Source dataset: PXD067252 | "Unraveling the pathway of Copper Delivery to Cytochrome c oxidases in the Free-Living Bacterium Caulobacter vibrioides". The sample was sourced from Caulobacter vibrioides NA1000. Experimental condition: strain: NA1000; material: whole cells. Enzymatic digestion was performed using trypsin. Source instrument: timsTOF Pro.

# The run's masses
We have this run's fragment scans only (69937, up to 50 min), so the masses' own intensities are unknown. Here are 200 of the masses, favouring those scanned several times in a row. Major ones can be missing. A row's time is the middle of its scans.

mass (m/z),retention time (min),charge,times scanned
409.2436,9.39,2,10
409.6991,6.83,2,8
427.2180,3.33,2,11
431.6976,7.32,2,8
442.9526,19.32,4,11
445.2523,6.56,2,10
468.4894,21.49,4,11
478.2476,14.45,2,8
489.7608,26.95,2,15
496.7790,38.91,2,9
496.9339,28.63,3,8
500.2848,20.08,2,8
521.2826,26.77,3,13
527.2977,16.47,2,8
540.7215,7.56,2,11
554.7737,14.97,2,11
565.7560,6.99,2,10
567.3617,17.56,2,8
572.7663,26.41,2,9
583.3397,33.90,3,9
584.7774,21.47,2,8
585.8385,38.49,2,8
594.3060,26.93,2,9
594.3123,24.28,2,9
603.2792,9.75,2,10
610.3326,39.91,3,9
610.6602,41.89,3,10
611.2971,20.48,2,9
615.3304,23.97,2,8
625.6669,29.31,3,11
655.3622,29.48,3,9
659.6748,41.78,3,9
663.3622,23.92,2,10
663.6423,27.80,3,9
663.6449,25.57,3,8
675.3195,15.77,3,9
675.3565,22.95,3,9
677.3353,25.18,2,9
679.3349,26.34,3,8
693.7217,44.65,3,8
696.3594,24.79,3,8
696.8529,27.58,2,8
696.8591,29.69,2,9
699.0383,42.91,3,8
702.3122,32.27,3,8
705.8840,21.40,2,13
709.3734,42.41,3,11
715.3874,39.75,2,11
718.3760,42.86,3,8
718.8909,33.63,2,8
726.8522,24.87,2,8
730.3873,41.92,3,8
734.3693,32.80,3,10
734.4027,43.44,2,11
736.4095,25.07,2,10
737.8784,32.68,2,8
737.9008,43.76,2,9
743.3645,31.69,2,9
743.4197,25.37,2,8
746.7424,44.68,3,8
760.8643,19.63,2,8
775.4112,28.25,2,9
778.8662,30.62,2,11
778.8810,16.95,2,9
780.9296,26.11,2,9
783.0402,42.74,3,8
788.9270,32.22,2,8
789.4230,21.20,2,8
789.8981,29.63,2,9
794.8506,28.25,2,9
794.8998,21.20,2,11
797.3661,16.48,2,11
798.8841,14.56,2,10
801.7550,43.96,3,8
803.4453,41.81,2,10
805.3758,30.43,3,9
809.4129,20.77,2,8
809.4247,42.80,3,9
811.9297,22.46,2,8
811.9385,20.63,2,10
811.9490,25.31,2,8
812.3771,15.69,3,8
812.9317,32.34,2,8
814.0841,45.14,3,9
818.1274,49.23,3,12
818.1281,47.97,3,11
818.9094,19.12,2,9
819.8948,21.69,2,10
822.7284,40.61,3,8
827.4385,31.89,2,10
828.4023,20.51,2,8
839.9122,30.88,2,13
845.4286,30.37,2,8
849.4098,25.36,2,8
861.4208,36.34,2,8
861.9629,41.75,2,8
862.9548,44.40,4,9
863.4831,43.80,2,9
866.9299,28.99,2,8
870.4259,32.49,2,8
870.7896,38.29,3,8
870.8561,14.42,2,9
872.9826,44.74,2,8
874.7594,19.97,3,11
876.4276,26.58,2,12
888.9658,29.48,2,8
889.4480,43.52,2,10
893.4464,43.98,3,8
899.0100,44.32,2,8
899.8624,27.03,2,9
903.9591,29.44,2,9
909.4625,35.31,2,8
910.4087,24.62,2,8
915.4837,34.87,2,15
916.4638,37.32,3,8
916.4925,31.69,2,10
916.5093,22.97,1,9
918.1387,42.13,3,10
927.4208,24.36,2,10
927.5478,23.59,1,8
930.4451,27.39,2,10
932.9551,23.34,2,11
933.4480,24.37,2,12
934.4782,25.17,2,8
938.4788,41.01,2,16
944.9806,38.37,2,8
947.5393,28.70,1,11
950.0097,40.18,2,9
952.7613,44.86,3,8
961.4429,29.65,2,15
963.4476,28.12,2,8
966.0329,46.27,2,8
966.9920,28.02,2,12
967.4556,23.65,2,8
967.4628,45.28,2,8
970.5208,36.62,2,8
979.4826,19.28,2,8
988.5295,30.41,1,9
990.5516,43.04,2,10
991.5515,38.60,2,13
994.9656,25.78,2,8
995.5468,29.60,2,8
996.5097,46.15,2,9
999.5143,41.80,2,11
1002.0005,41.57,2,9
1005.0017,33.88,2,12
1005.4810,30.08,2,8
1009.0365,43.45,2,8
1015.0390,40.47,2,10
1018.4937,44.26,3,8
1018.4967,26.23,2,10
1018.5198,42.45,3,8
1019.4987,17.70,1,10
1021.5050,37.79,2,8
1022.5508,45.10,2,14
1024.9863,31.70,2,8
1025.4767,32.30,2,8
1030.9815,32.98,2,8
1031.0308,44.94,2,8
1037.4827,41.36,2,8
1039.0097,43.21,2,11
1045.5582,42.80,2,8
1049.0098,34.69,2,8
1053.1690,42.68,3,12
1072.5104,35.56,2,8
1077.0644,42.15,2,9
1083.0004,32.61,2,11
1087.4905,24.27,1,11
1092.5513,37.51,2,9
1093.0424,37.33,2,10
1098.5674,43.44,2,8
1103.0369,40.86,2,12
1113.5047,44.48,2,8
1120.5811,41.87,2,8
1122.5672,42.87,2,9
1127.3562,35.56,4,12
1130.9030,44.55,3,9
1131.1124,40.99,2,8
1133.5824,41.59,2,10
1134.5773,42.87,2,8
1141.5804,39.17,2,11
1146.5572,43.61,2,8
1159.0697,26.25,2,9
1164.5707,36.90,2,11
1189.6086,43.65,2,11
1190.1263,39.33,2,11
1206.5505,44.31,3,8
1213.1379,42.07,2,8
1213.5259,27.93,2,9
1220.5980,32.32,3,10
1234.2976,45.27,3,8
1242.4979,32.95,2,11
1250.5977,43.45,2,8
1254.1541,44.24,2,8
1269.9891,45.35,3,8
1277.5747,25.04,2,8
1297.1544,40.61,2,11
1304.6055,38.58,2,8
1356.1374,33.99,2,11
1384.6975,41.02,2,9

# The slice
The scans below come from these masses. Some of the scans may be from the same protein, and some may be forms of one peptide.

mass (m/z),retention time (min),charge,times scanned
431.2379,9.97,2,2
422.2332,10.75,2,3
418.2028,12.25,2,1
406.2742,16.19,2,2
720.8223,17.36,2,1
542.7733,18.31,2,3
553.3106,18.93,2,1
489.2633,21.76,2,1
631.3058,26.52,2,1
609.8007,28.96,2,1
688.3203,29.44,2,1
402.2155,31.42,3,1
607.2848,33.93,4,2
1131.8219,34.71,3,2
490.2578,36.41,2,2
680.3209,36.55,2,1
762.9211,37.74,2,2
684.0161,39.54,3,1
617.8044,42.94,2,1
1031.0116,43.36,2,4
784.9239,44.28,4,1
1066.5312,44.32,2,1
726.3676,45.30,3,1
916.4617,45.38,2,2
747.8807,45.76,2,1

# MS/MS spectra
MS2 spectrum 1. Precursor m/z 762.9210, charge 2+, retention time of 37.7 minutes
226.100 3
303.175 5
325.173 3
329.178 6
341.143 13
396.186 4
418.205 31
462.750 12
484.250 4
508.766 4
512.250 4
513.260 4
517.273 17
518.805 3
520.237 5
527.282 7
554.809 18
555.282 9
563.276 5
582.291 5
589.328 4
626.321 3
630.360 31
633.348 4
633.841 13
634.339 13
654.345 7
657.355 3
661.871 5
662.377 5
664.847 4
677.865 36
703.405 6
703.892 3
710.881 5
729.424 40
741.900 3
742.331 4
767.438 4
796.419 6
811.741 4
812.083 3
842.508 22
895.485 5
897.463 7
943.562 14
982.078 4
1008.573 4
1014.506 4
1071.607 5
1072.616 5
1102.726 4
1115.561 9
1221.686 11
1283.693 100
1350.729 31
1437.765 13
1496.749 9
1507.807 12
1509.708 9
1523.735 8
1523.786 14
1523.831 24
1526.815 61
Likeliest peptide: ALAAGPETLALVGGER (0.30); another sequence or form (0.70)
Peak assignments: 418.205 -> y4; 517.273 -> y5; 630.360 -> y6; 895.485 -> b10; 1008.573 -> b11; 1221.686 -> b14; 1350.729 -> b15

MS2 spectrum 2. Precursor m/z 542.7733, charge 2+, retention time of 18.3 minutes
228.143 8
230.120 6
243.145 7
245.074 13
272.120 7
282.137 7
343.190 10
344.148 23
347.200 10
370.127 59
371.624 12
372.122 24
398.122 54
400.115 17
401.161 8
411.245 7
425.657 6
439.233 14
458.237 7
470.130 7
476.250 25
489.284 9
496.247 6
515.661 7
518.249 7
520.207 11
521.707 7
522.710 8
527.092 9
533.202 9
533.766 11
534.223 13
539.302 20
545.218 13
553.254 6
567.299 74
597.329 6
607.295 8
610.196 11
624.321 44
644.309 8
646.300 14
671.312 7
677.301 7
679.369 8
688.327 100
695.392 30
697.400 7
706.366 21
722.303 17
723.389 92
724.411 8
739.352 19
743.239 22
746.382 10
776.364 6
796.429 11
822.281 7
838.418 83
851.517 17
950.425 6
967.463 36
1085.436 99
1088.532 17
Likeliest peptide: ARNPQGVDEV (0.99)
Peak assignments: 228.143 -> b2; 344.148 -> y3-H2O; 411.245 -> a4; 439.233 -> b4; 518.249 -> y5; 533.766 -> p-H2O 2+; 539.302 -> a5; 567.299 -> b5; 607.295 -> b6-NH3; 624.321 -> b6; 646.300 -> y6; 695.392 -> a7; 706.366 -> b7-NH3; 723.389 -> b7; 838.418 -> b8; 950.425 -> b9-NH3; 967.463 -> b9

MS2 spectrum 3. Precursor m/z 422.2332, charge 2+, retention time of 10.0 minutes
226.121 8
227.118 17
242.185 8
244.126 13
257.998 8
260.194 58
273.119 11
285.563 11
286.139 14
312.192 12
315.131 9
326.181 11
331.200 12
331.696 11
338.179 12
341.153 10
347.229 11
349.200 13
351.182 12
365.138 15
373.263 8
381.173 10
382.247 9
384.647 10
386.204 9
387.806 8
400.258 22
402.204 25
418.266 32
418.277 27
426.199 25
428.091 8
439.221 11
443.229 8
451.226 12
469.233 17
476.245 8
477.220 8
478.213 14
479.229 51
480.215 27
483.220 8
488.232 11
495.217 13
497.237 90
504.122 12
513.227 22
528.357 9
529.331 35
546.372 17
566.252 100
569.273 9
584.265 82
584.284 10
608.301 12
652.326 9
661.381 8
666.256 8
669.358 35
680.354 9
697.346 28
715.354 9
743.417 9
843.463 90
Likeliest peptide: [Glu->pyro-Glu]-EADKASIK (0.70); another sequence or form (0.30)
Peak assignments: 242.185 -> y2-H2O; 260.194 -> y2; 331.200 -> y6 2+; 347.229 -> y3; 386.204 -> internal ADKA; 400.258 -> y4-H2O; 418.266 -> y4; 426.199 -> b4; 479.229 -> b5-H2O; 480.215 -> b5-NH3; 497.237 -> b5; 528.357 -> y5-H2O; 529.331 -> y5-NH3; 546.372 -> y5; 566.252 -> b6-H2O; 584.265 -> b6; 661.381 -> y6; 669.358 -> a7; 697.346 -> b7; 843.463 -> p

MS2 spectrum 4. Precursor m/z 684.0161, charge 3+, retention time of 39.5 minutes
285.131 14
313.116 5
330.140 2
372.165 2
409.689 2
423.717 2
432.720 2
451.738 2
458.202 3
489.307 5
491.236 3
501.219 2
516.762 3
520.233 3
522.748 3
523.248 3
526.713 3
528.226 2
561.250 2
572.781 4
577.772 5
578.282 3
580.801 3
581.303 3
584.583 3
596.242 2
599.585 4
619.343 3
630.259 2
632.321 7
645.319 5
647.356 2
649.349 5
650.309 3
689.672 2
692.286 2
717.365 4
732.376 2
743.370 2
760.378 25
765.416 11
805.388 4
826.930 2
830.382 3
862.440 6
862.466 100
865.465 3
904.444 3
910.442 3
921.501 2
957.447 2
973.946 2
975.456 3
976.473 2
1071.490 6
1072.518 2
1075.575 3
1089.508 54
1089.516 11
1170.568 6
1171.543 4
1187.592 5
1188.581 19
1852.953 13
Likeliest peptide: FHSFLQSQNVPFESALAK (0.99)
Peak assignments: 285.131 -> b2; 330.140 -> internal SQN; 372.165 -> b3; 458.202 -> internal QSQN; 489.307 -> y5; 501.219 -> b4-H2O; 632.321 -> b5; 645.319 -> internal PFESAL; 760.378 -> b6; 765.416 -> y7; 830.382 -> b7-NH3; 862.466 -> y8; 957.447 -> b8-H2O; 975.456 -> b8; 1071.490 -> b9-H2O; 1075.575 -> y10; 1089.508 -> b9; 1170.568 -> b10-H2O; 1171.543 -> b10-NH3; 1188.581 -> b10

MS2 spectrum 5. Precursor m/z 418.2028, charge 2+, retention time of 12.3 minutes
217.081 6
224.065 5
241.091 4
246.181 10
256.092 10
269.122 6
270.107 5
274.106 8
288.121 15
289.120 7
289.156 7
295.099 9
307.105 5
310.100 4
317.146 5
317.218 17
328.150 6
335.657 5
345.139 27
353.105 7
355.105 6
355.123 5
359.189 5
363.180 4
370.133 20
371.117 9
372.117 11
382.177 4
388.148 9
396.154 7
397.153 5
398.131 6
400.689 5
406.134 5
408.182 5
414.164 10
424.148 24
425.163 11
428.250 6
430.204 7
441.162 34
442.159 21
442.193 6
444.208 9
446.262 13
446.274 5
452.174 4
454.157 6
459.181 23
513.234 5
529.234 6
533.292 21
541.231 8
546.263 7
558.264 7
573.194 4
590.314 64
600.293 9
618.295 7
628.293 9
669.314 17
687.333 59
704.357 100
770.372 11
Likeliest peptide: MNGSEAVK (0.99)
Peak assignments: 246.181 -> y2; 256.092 -> internal GSE-H2O; 270.107 -> internal SEA-H2O; 274.106 -> internal GSE; 288.121 -> internal SEA; 317.218 -> y3; 345.139 -> internal GSEA; 388.148 -> internal NGSE; 428.250 -> y4-H2O; 446.262 -> y4; 533.292 -> y5; 573.194 -> b6-NH3; 590.314 -> y6; 687.333 -> y7-NH3; 704.357 -> y7

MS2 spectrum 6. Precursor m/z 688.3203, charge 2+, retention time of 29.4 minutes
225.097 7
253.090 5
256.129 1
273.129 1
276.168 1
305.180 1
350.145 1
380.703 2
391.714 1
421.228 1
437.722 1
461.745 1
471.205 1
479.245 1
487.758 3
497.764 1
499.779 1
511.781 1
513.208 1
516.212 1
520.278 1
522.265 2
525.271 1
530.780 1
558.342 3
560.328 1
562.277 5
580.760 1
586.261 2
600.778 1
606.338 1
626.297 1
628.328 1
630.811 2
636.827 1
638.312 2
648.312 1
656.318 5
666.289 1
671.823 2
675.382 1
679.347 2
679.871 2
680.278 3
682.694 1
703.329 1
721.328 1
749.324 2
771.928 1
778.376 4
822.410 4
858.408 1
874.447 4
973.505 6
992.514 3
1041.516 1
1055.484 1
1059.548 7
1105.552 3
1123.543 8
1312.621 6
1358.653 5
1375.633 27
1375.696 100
Likeliest peptide: DHPTFIEDVM[Oxidation]R (0.90)
Peak assignments: 225.097 -> a2; 253.090 -> b2; 350.145 -> b3; 421.228 -> y3; 562.277 -> y9 2+; 630.811 -> y10 2+; 656.318 -> p-CH4SO 2+; 778.376 -> y6; 1059.548 -> y9-CH4SO; 1105.552 -> y9-H2O; 1123.543 -> y9; 1375.633 -> p
Probable second peptide in the scan: EAALHVSNVAVVDSNGKPTR/3 at m/z 688.70, with 276.168 -> y2; 522.265 -> b5; 822.410 -> b8; 973.505 -> y9; 992.514 -> b10

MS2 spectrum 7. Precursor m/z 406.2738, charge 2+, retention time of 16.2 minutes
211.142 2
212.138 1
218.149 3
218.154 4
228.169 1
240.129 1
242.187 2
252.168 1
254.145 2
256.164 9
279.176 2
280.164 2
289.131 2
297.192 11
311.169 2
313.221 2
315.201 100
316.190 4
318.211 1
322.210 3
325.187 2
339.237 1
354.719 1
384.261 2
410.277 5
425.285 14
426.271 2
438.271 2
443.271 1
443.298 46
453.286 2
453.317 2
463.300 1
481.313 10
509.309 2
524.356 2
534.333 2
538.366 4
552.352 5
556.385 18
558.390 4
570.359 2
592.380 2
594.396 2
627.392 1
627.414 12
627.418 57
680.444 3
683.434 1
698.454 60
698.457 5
Likeliest peptide: LAAIKPAK (0.99)
Peak assignments: 218.149 -> y2; 228.169 -> a3; 242.187 -> internal IK; 256.164 -> b3; 297.192 -> y3-H2O; 313.221 -> internal AIK; 315.201 -> y3; 339.237 -> internal IKP; 384.261 -> internal AAIK; 410.277 -> internal AIKP; 425.285 -> y4-H2O; 426.271 -> y4-NH3; 443.298 -> y4; 556.385 -> y5; 594.396 -> b6; 627.418 -> y6; 698.457 -> y7

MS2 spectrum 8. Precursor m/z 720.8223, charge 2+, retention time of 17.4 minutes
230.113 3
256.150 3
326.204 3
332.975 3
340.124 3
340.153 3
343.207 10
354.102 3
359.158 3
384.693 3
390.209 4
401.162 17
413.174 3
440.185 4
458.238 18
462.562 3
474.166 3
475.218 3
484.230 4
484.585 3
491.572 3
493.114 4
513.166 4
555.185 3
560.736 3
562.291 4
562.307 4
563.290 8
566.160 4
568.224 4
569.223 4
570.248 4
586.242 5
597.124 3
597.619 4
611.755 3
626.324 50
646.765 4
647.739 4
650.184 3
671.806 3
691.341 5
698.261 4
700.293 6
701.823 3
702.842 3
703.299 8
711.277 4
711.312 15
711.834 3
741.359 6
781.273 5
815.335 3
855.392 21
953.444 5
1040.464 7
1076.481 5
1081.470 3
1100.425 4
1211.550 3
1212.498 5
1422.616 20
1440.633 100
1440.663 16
Likeliest peptide: LDGDGQNDPADAPR (0.85); another sequence or form (0.15)
Peak assignments: 343.207 -> y3; 401.162 -> b4; 440.185 -> b5-H2O; 458.238 -> y4; 569.223 -> b6-NH3; 586.242 -> b6; 626.324 -> y6; 700.293 -> b7; 741.359 -> y7; 855.392 -> y8; 1040.464 -> y10; 1440.633 -> p

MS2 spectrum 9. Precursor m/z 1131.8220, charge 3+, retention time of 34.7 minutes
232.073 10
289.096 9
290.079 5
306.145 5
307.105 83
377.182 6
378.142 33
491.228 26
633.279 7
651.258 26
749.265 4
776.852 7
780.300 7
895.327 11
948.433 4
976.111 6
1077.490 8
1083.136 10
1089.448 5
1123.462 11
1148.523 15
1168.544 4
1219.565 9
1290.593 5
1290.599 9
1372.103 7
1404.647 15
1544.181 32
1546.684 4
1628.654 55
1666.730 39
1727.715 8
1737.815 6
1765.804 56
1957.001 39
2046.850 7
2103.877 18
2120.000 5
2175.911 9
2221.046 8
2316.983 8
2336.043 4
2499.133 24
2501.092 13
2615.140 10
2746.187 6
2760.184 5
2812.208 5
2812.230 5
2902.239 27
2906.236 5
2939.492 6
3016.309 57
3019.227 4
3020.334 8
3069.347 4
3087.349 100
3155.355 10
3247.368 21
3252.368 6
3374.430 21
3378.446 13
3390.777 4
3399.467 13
Likeliest peptide: AAYAGAEDKAEAAAGGFDVPEKTDYDEC[Carbamidomethyl]LAC[Carbamidomethyl]Q (0.99)
Peak assignments: 232.073 -> internal AC[Carbamidomethyl]; 289.096 -> y2-H2O; 290.079 -> y2-NH3; 306.145 -> b3; 307.105 -> y2; 377.182 -> b4; 378.142 -> y3; 491.228 -> y4; 651.258 -> y5; 780.300 -> y6; 895.327 -> y7; 948.433 -> b10; 1077.490 -> b11; 1123.462 -> y20 2+; 1148.523 -> b12; 1168.544 -> b24 2+; 1219.565 -> b13; 1290.593 -> b14; 1372.103 -> b27 2+; 1404.647 -> b16; 1544.181 -> b30 2+; 1628.654 -> y13; 1666.730 -> b18; 1727.715 -> y14; 1737.815 -> a19; 1765.804 -> b19; 2046.850 -> y17; 2103.877 -> y18; 2120.000 -> b22; 2221.046 -> b23; 2316.983 -> y21; 2336.043 -> b24; 2499.133 -> b25; 2760.184 -> y25; 3016.309 -> b29; 3069.347 -> b30-H2O; 3087.349 -> b30; 3247.368 -> b31

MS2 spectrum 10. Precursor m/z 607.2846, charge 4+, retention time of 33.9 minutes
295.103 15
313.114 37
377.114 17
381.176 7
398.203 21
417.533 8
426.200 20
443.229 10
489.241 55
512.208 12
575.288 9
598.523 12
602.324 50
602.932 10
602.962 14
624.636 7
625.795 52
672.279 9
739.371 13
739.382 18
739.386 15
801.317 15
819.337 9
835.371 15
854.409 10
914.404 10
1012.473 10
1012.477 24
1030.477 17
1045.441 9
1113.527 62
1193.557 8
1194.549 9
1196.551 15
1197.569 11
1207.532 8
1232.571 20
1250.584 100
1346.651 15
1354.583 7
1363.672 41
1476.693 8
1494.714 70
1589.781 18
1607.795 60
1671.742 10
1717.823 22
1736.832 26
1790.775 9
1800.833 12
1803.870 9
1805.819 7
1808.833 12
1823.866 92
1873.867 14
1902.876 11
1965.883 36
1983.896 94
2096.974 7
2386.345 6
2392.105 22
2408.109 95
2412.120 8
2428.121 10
Likeliest peptide: QSNLC[Carbamidomethyl]SEIMLHTGTDHLGQER (0.99)
Peak assignments: 313.114 -> b3-NH3; 377.114 -> internal C[Carbamidomethyl]SE; 417.533 -> y11 3+; 426.200 -> b4-NH3; 489.241 -> y4; 602.324 -> y5; 625.795 -> y11 2+; 672.279 -> b6-H2O; 739.386 -> y6; 801.317 -> b7-H2O; 835.371 -> b15-H2O 2+; 854.409 -> y7; 914.404 -> b8-H2O; 1012.477 -> y9; 1045.441 -> b9-H2O; 1113.527 -> y10; 1232.571 -> y11-H2O; 1250.584 -> y11; 1346.651 -> y12-NH3; 1363.672 -> y12; 1476.693 -> y13-H2O; 1494.714 -> y13; 1589.781 -> y14-H2O; 1607.795 -> y14; 1736.832 -> y15; 1823.866 -> y16; 1965.883 -> y17-H2O; 1983.896 -> y17; 2096.974 -> y18

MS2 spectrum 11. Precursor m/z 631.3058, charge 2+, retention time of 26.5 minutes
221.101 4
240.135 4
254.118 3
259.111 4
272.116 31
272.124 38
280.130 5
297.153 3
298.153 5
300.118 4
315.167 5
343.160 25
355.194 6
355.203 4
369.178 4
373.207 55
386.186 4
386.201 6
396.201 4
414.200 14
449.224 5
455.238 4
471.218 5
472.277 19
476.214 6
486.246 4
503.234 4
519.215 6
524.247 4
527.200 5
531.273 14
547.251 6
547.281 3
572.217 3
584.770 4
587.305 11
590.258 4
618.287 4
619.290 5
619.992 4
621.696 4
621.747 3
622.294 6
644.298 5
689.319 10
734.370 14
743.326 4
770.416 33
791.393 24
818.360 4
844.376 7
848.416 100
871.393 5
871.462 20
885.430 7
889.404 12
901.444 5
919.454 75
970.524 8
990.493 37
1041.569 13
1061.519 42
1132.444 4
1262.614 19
Likeliest peptide: AEAAAGGFDVPEK (0.99)
Peak assignments: 254.118 -> b3-H2O; 272.124 -> b3; 315.167 -> a4; 343.160 -> b4; 355.194 -> y3-H2O; 373.207 -> y3; 386.201 -> a5; 396.201 -> y7 2+; 414.200 -> b5; 471.218 -> b6; 472.277 -> y4; 531.273 -> y11 2+; 587.305 -> y5; 622.294 -> p-H2O 2+; 734.370 -> y6; 791.393 -> y7; 848.416 -> y8; 871.393 -> b10-H2O; 889.404 -> b10; 901.444 -> y9-H2O; 919.454 -> y9; 990.493 -> y10; 1061.519 -> y11

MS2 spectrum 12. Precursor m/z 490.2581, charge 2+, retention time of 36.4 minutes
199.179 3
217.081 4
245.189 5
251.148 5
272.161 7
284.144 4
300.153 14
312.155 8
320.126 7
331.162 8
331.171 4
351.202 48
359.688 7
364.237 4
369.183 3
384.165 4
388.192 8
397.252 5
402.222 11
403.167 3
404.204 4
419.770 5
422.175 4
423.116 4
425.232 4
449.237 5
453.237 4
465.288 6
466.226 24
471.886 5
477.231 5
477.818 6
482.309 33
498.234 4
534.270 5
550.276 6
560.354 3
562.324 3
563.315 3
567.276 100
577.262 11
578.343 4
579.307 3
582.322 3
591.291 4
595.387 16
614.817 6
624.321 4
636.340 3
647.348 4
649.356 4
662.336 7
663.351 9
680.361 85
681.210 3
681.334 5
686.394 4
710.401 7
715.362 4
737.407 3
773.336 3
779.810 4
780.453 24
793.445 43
Likeliest peptide: DALLTDFGK (0.99)
Peak assignments: 217.081 -> internal TD; 272.161 -> a3; 284.144 -> y5 2+; 300.153 -> b3; 351.202 -> y3; 466.226 -> y4; 477.231 -> internal LTDF; 567.276 -> y5; 680.361 -> y6; 793.445 -> y7

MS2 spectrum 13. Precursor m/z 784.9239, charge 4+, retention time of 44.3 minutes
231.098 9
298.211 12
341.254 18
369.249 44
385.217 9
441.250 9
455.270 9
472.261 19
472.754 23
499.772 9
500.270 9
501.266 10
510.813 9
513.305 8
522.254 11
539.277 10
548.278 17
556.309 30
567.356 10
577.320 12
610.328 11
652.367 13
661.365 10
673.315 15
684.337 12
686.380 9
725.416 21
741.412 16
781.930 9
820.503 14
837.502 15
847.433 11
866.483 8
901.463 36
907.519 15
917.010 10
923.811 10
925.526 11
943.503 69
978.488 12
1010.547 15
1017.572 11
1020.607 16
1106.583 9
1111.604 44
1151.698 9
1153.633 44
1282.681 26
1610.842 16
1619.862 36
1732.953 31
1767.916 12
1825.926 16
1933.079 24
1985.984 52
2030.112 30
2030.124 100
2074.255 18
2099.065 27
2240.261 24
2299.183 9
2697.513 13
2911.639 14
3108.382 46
Likeliest peptide: LAIAPTASISIIC[Carbamidomethyl]GGTSAGIEPIPANIYTHK (0.99)
Peak assignments: 298.211 -> b3; 341.254 -> a4; 369.249 -> b4; 385.217 -> y3; 472.261 -> y8 2+; 548.278 -> y4; 567.356 -> b6; 577.320 -> y10 2+; 661.365 -> y5; 725.416 -> b8; 820.503 -> b9-H2O; 847.433 -> y16-H2O 2+; 907.519 -> b10-H2O; 925.526 -> b10; 943.503 -> y8; 1020.607 -> b11-H2O; 1106.583 -> y21 2+; 1151.698 -> b12; 1153.633 -> y10; 1282.681 -> y11; 1610.842 -> y15; 1825.926 -> y18; 1985.984 -> y19; 2099.065 -> y20; 2299.183 -> y22

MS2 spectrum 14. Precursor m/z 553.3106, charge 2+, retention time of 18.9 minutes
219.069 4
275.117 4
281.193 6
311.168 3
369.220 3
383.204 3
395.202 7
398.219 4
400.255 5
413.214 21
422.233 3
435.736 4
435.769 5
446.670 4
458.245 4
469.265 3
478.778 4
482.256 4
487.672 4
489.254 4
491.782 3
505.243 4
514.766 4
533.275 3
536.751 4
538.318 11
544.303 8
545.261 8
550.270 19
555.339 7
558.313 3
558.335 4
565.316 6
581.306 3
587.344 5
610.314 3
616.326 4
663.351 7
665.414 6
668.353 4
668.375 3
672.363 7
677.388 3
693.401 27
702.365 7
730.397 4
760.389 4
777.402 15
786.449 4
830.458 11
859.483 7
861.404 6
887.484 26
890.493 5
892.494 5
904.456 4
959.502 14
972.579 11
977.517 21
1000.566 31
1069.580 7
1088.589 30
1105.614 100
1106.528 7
Likeliest peptide: KSLNLHHGLS (0.99)
Peak assignments: 395.202 -> y4-H2O; 413.214 -> y4; 435.736 -> b8-NH3 2+; 489.254 -> y9 2+; 491.782 -> b9-H2O 2+; 544.303 -> p-H2O 2+; 550.270 -> y5; 663.351 -> y6; 693.401 -> b6; 777.402 -> y7; 830.458 -> b7; 859.483 -> a8; 887.484 -> b8; 890.493 -> y8; 959.502 -> y9-H2O; 977.517 -> y9; 1000.566 -> b9; 1105.614 -> p

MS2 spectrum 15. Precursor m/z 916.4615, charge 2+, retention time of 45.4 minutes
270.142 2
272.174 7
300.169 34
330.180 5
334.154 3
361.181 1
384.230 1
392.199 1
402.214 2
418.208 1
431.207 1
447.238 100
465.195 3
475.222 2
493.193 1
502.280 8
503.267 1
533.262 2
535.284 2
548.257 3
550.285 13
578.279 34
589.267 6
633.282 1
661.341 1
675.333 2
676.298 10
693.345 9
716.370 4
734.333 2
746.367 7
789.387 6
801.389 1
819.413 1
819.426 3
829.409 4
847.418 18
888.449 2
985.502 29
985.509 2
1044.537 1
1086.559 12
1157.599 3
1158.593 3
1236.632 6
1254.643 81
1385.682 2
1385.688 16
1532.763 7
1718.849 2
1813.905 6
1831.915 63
Likeliest peptide: LWFMPATPVLSNGGADR (0.99)
Peak assignments: 272.174 -> a2; 300.169 -> b2; 334.154 -> internal WF; 361.181 -> y3; 418.208 -> y4; 447.238 -> b3; 465.195 -> internal WFM; 475.222 -> y5; 550.285 -> a4; 578.279 -> b4; 589.267 -> y6; 675.333 -> b5; 676.298 -> y7; 693.345 -> y14 2+; 746.367 -> b6; 789.387 -> y8; 819.426 -> a7; 829.409 -> b7-H2O; 847.418 -> b7; 888.449 -> y9; 985.509 -> y10; 1086.559 -> y11; 1157.599 -> y12; 1158.593 -> y12 isotope; 1236.632 -> y13-H2O; 1254.643 -> y13; 1385.682 -> y14; 1532.763 -> y15; 1718.849 -> y16; 1831.915 -> p

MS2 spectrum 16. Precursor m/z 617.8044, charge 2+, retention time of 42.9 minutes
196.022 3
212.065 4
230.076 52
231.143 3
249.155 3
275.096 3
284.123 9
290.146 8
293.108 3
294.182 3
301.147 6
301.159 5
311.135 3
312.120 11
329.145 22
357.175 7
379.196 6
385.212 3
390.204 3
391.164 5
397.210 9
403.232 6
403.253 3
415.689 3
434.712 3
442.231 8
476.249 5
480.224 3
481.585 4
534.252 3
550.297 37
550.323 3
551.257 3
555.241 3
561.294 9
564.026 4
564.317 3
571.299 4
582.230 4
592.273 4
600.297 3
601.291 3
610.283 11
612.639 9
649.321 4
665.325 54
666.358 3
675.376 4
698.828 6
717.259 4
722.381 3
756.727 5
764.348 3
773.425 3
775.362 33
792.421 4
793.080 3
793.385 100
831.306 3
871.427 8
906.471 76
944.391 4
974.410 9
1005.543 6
Likeliest peptide: DNVLQDFIDR (0.99)
Peak assignments: 212.065 -> b2-H2O; 230.076 -> b2; 290.146 -> y2; 301.147 -> a3; 311.135 -> b3-H2O; 312.120 -> b3-NH3; 329.145 -> b3; 357.175 -> internal LQD; 391.164 -> internal QDF; 403.232 -> y3; 442.231 -> b4; 550.297 -> y4; 665.325 -> y5; 775.362 -> y6-H2O; 793.385 -> y6; 906.471 -> y7; 1005.543 -> y8

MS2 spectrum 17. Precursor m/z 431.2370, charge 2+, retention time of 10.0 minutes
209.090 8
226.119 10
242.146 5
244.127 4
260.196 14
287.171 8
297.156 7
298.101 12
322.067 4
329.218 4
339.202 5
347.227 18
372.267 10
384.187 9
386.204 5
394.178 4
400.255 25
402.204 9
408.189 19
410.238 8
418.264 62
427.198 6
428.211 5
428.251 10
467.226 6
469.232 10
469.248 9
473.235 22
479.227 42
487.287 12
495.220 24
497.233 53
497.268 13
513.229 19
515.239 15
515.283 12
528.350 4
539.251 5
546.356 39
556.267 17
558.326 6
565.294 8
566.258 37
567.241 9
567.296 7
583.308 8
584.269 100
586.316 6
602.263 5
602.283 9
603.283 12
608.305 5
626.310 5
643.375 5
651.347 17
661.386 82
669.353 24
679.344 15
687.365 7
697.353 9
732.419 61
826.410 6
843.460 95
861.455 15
Likeliest peptide: EADKASIK (0.99)
Peak assignments: 244.127 -> internal DK; 260.196 -> y2; 287.171 -> internal KAS; 298.101 -> b3-H2O; 329.218 -> y3-H2O; 347.227 -> y3; 386.204 -> internal ADKA; 400.255 -> y4-H2O; 418.264 -> y4; 497.233 -> b5-H2O; 515.239 -> b5; 528.350 -> y5-H2O; 546.356 -> y5; 584.269 -> b6-H2O; 602.283 -> b6; 643.375 -> y6-H2O; 661.386 -> y6; 697.353 -> b7-H2O; 732.419 -> y7

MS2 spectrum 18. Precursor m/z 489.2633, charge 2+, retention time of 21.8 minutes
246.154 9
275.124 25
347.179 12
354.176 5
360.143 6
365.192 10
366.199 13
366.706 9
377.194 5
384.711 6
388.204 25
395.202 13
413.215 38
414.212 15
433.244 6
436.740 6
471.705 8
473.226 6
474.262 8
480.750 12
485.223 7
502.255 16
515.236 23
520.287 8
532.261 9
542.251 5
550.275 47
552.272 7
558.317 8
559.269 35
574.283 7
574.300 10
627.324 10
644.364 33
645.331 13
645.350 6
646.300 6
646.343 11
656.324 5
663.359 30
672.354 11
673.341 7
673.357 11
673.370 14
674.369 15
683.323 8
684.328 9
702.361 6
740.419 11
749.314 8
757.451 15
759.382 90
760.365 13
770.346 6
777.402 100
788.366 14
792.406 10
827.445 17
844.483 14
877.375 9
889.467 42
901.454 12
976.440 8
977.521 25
Against scan 14, the neutral mass is about 128.09 Da lighter. The peaks in common include scan 14's y4, y5, y6 and y7.
Likeliest peptide: SLNLHHGLS (0.99)
Peak assignments: 365.192 -> internal NLH; 395.202 -> y4-H2O; 413.215 -> y4; 436.740 -> b8 2+; 480.750 -> p-NH3 2+; 502.255 -> internal NLHH; 532.261 -> y5-H2O; 550.275 -> y5; 645.350 -> y6-H2O; 663.359 -> y6; 777.402 -> y7; 977.521 -> p

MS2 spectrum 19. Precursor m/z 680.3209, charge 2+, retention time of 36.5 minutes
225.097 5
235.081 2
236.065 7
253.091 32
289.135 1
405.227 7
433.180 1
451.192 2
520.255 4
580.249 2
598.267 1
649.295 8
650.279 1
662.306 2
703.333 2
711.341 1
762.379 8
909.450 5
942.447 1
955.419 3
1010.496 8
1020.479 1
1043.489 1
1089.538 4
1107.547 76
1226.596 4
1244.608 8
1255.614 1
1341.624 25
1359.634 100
Against scan 6, this peptide measures about 16.00 Da lighter. The peaks in common include scan 6's b2. Shifted by that mass: scan 6's y3 to 405.227, y6 to 762.379, y9 to 1107.547.
Likeliest peptide: DHPTFIEDVMR (0.99)
Peak assignments: 225.097 -> a2; 235.081 -> b2-H2O; 253.091 -> b2; 289.135 -> y2-NH3; 405.227 -> y3; 433.180 -> b4-H2O; 451.192 -> b4; 520.255 -> y4; 580.249 -> b5-H2O; 598.267 -> b5; 649.295 -> y5; 711.341 -> b6; 762.379 -> y6; 909.450 -> y7; 955.419 -> b8; 1010.496 -> y8; 1089.538 -> y9-H2O; 1107.547 -> y9; 1226.596 -> y10-H2O; 1244.608 -> y10; 1359.634 -> p

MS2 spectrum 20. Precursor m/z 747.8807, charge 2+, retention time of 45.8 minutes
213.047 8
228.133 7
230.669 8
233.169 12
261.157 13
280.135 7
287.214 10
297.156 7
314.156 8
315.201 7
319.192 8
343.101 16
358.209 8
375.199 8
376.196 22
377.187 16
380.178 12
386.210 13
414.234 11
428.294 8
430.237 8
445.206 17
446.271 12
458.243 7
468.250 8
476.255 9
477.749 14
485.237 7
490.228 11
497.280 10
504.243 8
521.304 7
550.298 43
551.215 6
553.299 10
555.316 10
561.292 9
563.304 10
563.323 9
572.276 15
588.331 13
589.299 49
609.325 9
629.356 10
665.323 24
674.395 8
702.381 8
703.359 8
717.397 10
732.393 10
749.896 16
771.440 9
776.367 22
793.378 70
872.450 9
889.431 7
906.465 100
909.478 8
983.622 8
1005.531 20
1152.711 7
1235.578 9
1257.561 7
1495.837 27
Relative to scan 16, the neutral mass is about 260.15 Da heavier. Shared peaks include scan 16's y4, y5, y6, y7 and y8. Moved by the same mass: that scan's b2 to 490.228 (b4 here), b3 to 589.299 (b5 here), b4 to 702.381 (b6 here).
Likeliest peptide: FLDNVLQDFIDR (0.99)
Peak assignments: 261.157 -> b2; 490.228 -> b4; 504.243 -> internal LQDF; 550.298 -> y4; 589.299 -> b5; 665.323 -> y5; 702.381 -> b6; 793.378 -> y6; 889.431 -> y7-NH3; 906.465 -> y7; 1005.531 -> y8

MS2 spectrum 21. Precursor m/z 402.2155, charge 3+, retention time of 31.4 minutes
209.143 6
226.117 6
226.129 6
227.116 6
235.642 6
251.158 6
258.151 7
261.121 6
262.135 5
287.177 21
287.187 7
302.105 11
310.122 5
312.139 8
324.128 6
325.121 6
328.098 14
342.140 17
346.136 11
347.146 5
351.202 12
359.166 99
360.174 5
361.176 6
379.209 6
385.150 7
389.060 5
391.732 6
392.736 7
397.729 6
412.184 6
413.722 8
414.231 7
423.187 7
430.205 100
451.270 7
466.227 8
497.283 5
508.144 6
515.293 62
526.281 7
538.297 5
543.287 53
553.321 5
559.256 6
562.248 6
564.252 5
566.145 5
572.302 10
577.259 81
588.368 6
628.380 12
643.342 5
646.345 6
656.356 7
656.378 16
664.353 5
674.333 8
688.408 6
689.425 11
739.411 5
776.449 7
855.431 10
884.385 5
Likeliest peptide: SRDALLT[Dehydrated]DFGK (0.85); another sequence or form (0.15)
Peak assignments: 226.129 -> b2-H2O; 227.116 -> b2-NH3; 342.140 -> b3-NH3; 351.202 -> y3; 359.166 -> b3; 379.209 -> y7-H2O 2+; 430.205 -> b4; 466.227 -> y4; 515.293 -> a5; 543.287 -> b5; 628.380 -> a6; 656.378 -> b6; 739.411 -> b7

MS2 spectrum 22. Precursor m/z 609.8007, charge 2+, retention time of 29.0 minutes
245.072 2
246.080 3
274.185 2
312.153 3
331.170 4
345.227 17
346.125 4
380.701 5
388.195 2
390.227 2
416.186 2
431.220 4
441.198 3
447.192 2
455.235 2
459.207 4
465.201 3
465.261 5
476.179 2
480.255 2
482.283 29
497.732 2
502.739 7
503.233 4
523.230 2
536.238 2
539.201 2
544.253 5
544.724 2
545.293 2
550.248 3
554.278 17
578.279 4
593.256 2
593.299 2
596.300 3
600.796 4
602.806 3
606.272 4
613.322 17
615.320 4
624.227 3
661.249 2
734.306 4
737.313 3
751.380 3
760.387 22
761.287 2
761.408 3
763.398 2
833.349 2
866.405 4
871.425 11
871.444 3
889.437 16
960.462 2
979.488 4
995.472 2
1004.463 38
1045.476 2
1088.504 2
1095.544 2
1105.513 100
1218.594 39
Likeliest peptide: ITDEFMHAVR (0.99)
Peak assignments: 274.185 -> y2; 312.153 -> b3-H2O; 345.227 -> y3; 346.125 -> internal TDE; 380.701 -> y6 2+; 441.198 -> b4-H2O; 459.207 -> b4; 465.261 -> y4-NH3; 482.283 -> y4; 502.739 -> y8 2+; 544.253 -> y9-H2O 2+; 578.279 -> a5; 596.300 -> y5-NH3; 600.796 -> p-H2O 2+; 606.272 -> b5; 613.322 -> y5; 737.313 -> b6; 760.387 -> y6; 871.425 -> y7-H2O; 889.437 -> y7; 1004.463 -> y8; 1088.504 -> y9-NH3; 1105.513 -> y9; 1218.594 -> p

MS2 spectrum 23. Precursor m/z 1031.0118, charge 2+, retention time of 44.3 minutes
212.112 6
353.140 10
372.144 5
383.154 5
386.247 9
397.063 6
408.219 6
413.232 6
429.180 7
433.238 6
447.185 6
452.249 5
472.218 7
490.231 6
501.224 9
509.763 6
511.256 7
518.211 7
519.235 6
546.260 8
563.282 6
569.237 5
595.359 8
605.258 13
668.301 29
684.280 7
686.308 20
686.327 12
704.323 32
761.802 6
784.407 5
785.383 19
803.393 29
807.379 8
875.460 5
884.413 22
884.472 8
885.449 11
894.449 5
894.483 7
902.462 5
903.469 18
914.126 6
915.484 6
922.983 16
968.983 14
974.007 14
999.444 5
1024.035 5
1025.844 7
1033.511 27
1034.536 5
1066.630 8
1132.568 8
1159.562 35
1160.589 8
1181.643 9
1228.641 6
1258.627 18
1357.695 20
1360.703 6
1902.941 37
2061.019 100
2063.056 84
Likeliest peptide: SAPDFSVVVPVFDEGEAAPK (0.90)
Peak assignments: 353.140 -> b4-H2O; 386.247 -> y4; 447.185 -> internal PDFS; 605.258 -> b6; 686.308 -> b7-H2O; 704.323 -> b7; 785.383 -> b8-H2O; 803.393 -> b8; 894.449 -> y17-H2O 2+; 902.462 -> b9; 903.469 -> y17 2+; 1159.562 -> y11; 1258.627 -> y12; 1357.695 -> y13; 1360.703 -> b13; 1902.941 -> y18; 2061.019 -> p

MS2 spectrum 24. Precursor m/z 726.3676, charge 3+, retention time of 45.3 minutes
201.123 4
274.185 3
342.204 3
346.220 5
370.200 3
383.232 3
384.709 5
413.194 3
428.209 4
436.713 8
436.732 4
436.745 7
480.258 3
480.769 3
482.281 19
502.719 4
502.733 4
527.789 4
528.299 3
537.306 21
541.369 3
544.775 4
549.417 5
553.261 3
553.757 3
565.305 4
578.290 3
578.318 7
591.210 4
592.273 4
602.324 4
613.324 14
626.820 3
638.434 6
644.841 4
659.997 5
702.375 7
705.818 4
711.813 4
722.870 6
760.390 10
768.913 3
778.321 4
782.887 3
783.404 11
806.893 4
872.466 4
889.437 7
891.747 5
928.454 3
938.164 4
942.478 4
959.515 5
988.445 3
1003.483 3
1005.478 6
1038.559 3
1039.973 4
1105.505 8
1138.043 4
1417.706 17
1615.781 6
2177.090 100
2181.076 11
Relative to scan 22, the neutral mass is about 958.49 Da heavier. Recurring here: scan 22's y2, y4, y5, y6, y7, y8 2+ and y9. Shifted by that mass: scan 22's b4 to 1417.706 (b13 here).
Likeliest peptide: SLNLHHGLSITDEFMHAVR (0.99)
Peak assignments: 201.123 -> b2; 274.185 -> y2; 436.713 -> y7-NH3 2+; 436.745 -> b8 2+; 480.258 -> b9 2+; 482.281 -> y4; 502.733 -> y8 2+; 527.789 -> b10-H2O 2+; 553.261 -> y9 2+; 565.305 -> b5; 578.318 -> b11-H2O 2+; 613.324 -> y5; 644.841 -> b12 2+; 702.375 -> b6; 760.390 -> y6; 782.887 -> b14 2+; 806.893 -> y14 2+; 872.466 -> b8; 889.437 -> y7; 942.478 -> b9-NH3; 959.515 -> b9; 1105.505 -> y9; 1417.706 -> b13; 2177.090 -> p

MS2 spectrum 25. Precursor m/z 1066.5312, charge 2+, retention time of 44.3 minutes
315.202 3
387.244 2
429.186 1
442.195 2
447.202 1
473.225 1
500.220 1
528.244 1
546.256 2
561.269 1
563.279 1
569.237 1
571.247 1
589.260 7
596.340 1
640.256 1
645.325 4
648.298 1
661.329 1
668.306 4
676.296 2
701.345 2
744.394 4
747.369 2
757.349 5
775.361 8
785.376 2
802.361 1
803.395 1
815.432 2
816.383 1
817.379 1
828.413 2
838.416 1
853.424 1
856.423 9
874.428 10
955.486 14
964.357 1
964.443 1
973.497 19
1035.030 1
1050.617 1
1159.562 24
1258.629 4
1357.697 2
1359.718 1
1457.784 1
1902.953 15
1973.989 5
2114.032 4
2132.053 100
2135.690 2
Against scan 23, this peptide measures about 71.04 Da heavier. Recurring here: scan 23's y11, y12, y13 and y18. Shifted by that mass: scan 23's b6 to 676.296 (b7 here), b7 to 775.361 (b8 here), b8 to 874.428 (b9 here), b9 to 973.497 (b10 here).
Likeliest peptide: ASAPDFSVVVPVFDEGEAAPK (0.99)
Peak assignments: 315.202 -> y3; 442.195 -> b5; 546.256 -> internal PDFSV; 561.269 -> a6; 571.247 -> b6-H2O; 589.260 -> b6; 645.325 -> internal PDFSVV; 648.298 -> a7; 676.296 -> b7; 701.345 -> y7; 747.369 -> a8; 757.349 -> b8-H2O; 775.361 -> b8; 856.423 -> b9-H2O; 874.428 -> b9; 955.486 -> b10-H2O; 973.497 -> b10; 1159.562 -> y11; 1258.629 -> y12; 1357.697 -> y13; 1902.953 -> y18; 1973.989 -> y19; 2132.053 -> p

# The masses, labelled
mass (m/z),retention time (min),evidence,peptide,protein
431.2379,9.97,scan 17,EADKASIK,Ribonucleoside-diphosphate reductase (A0A0H3CC10)
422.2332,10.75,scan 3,[Glu->pyro-Glu]-EADKASIK (uncertain),"Ribonucleoside-diphosphate reductase (A0A0H3CC10), if the peptide is right"
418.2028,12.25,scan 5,MNGSEAVK,Ribonucleoside-diphosphate reductase (A0A0H3CC10)
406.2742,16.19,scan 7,LAAIKPAK,Ribonucleoside-diphosphate reductase (A0A0H3CC10)
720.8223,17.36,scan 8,LDGDGQNDPADAPR,Glycosyl transferase family protein (A0A0H3C700)
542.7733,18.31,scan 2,ARNPQGVDEV,Glycosyl transferase family protein (A0A0H3C700)
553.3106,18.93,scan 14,KSLNLHHGLS,Ribonucleoside-diphosphate reductase (A0A0H3CC10)
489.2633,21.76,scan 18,SLNLHHGLS,Ribonucleoside-diphosphate reductase (A0A0H3CC10)
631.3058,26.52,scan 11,AEAAAGGFDVPEK,Ribonucleoside-diphosphate reductase (A0A0H3CC10)
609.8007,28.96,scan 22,ITDEFMHAVR,Ribonucleoside-diphosphate reductase (A0A0H3CC10)
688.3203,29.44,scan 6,DHPTFIEDVM[Oxidation]R,Ribonucleoside-diphosphate reductase (A0A0H3CC10)
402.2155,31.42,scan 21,SRDALLT[Dehydrated]DFGK,Ribonucleoside-diphosphate reductase (A0A0H3CC10)
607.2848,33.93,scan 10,QSNLC[Carbamidomethyl]SEIMLHTGTDHLGQER,Ribonucleoside-diphosphate reductase (A0A0H3CC10)
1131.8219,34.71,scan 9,AAYAGAEDKAEAAAGGFDVPEKTDYDEC[Carbamidomethyl]LAC[Carbamidomethyl]Q,Ribonucleoside-diphosphate reductase (A0A0H3CC10)
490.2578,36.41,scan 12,DALLTDFGK,Ribonucleoside-diphosphate reductase (A0A0H3CC10)
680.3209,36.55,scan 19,DHPTFIEDVMR,Ribonucleoside-diphosphate reductase (A0A0H3CC10)
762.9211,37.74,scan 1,ALAAGPETLALVGGER (only a guess),"a variant or close relative of Glycosyl transferase family protein (A0A0H3C700), if the peptide is right"
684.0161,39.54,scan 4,FHSFLQSQNVPFESALAK,Ribonucleoside-diphosphate reductase (A0A0H3CC10)
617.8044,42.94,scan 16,DNVLQDFIDR,Ribonucleoside-diphosphate reductase (A0A0H3CC10)
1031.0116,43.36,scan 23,SAPDFSVVVPVFDEGEAAPK,Glycosyl transferase family protein (A0A0H3C700)
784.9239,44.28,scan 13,LAIAPTASISIIC[Carbamidomethyl]GGTSAGIEPIPANIYTHK,Ribonucleoside-diphosphate reductase (A0A0H3CC10)
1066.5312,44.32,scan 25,ASAPDFSVVVPVFDEGEAAPK,Glycosyl transferase family protein (A0A0H3C700)
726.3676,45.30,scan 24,SLNLHHGLSITDEFMHAVR,Ribonucleoside-diphosphate reductase (A0A0H3CC10)
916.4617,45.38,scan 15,LWFMPATPVLSNGGADR,Ribonucleoside-diphosphate reductase (A0A0H3CC10)
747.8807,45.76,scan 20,FLDNVLQDFIDR,Ribonucleoside-diphosphate reductase (A0A0H3CC10)

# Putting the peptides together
- Scans 2, 8, 23 and 25: 4 peptides of Glycosyl transferase family protein (CCNA_00502, A0A0H3C700). These scans cover residues 6-26, 97-110 and 236-245 of its 245 residues. Scan 1 may belong here too.
- Scans 4, 5, 6, 7, 9, 10, 11, 12, 13, 14, 15, 16, 17, 18, 19, 20, 21, 22 and 24: 18 peptides of Ribonucleoside-diphosphate reductase (CCNA_03607, A0A0H3CC10). These scans cover residues 3-10, 19-26, 41-51, 93-109, 218-237, 300-320, 339-361, 386-403, 416-423, 447-477 and 596-627 of its 627 residues. Scan 3 may belong here too.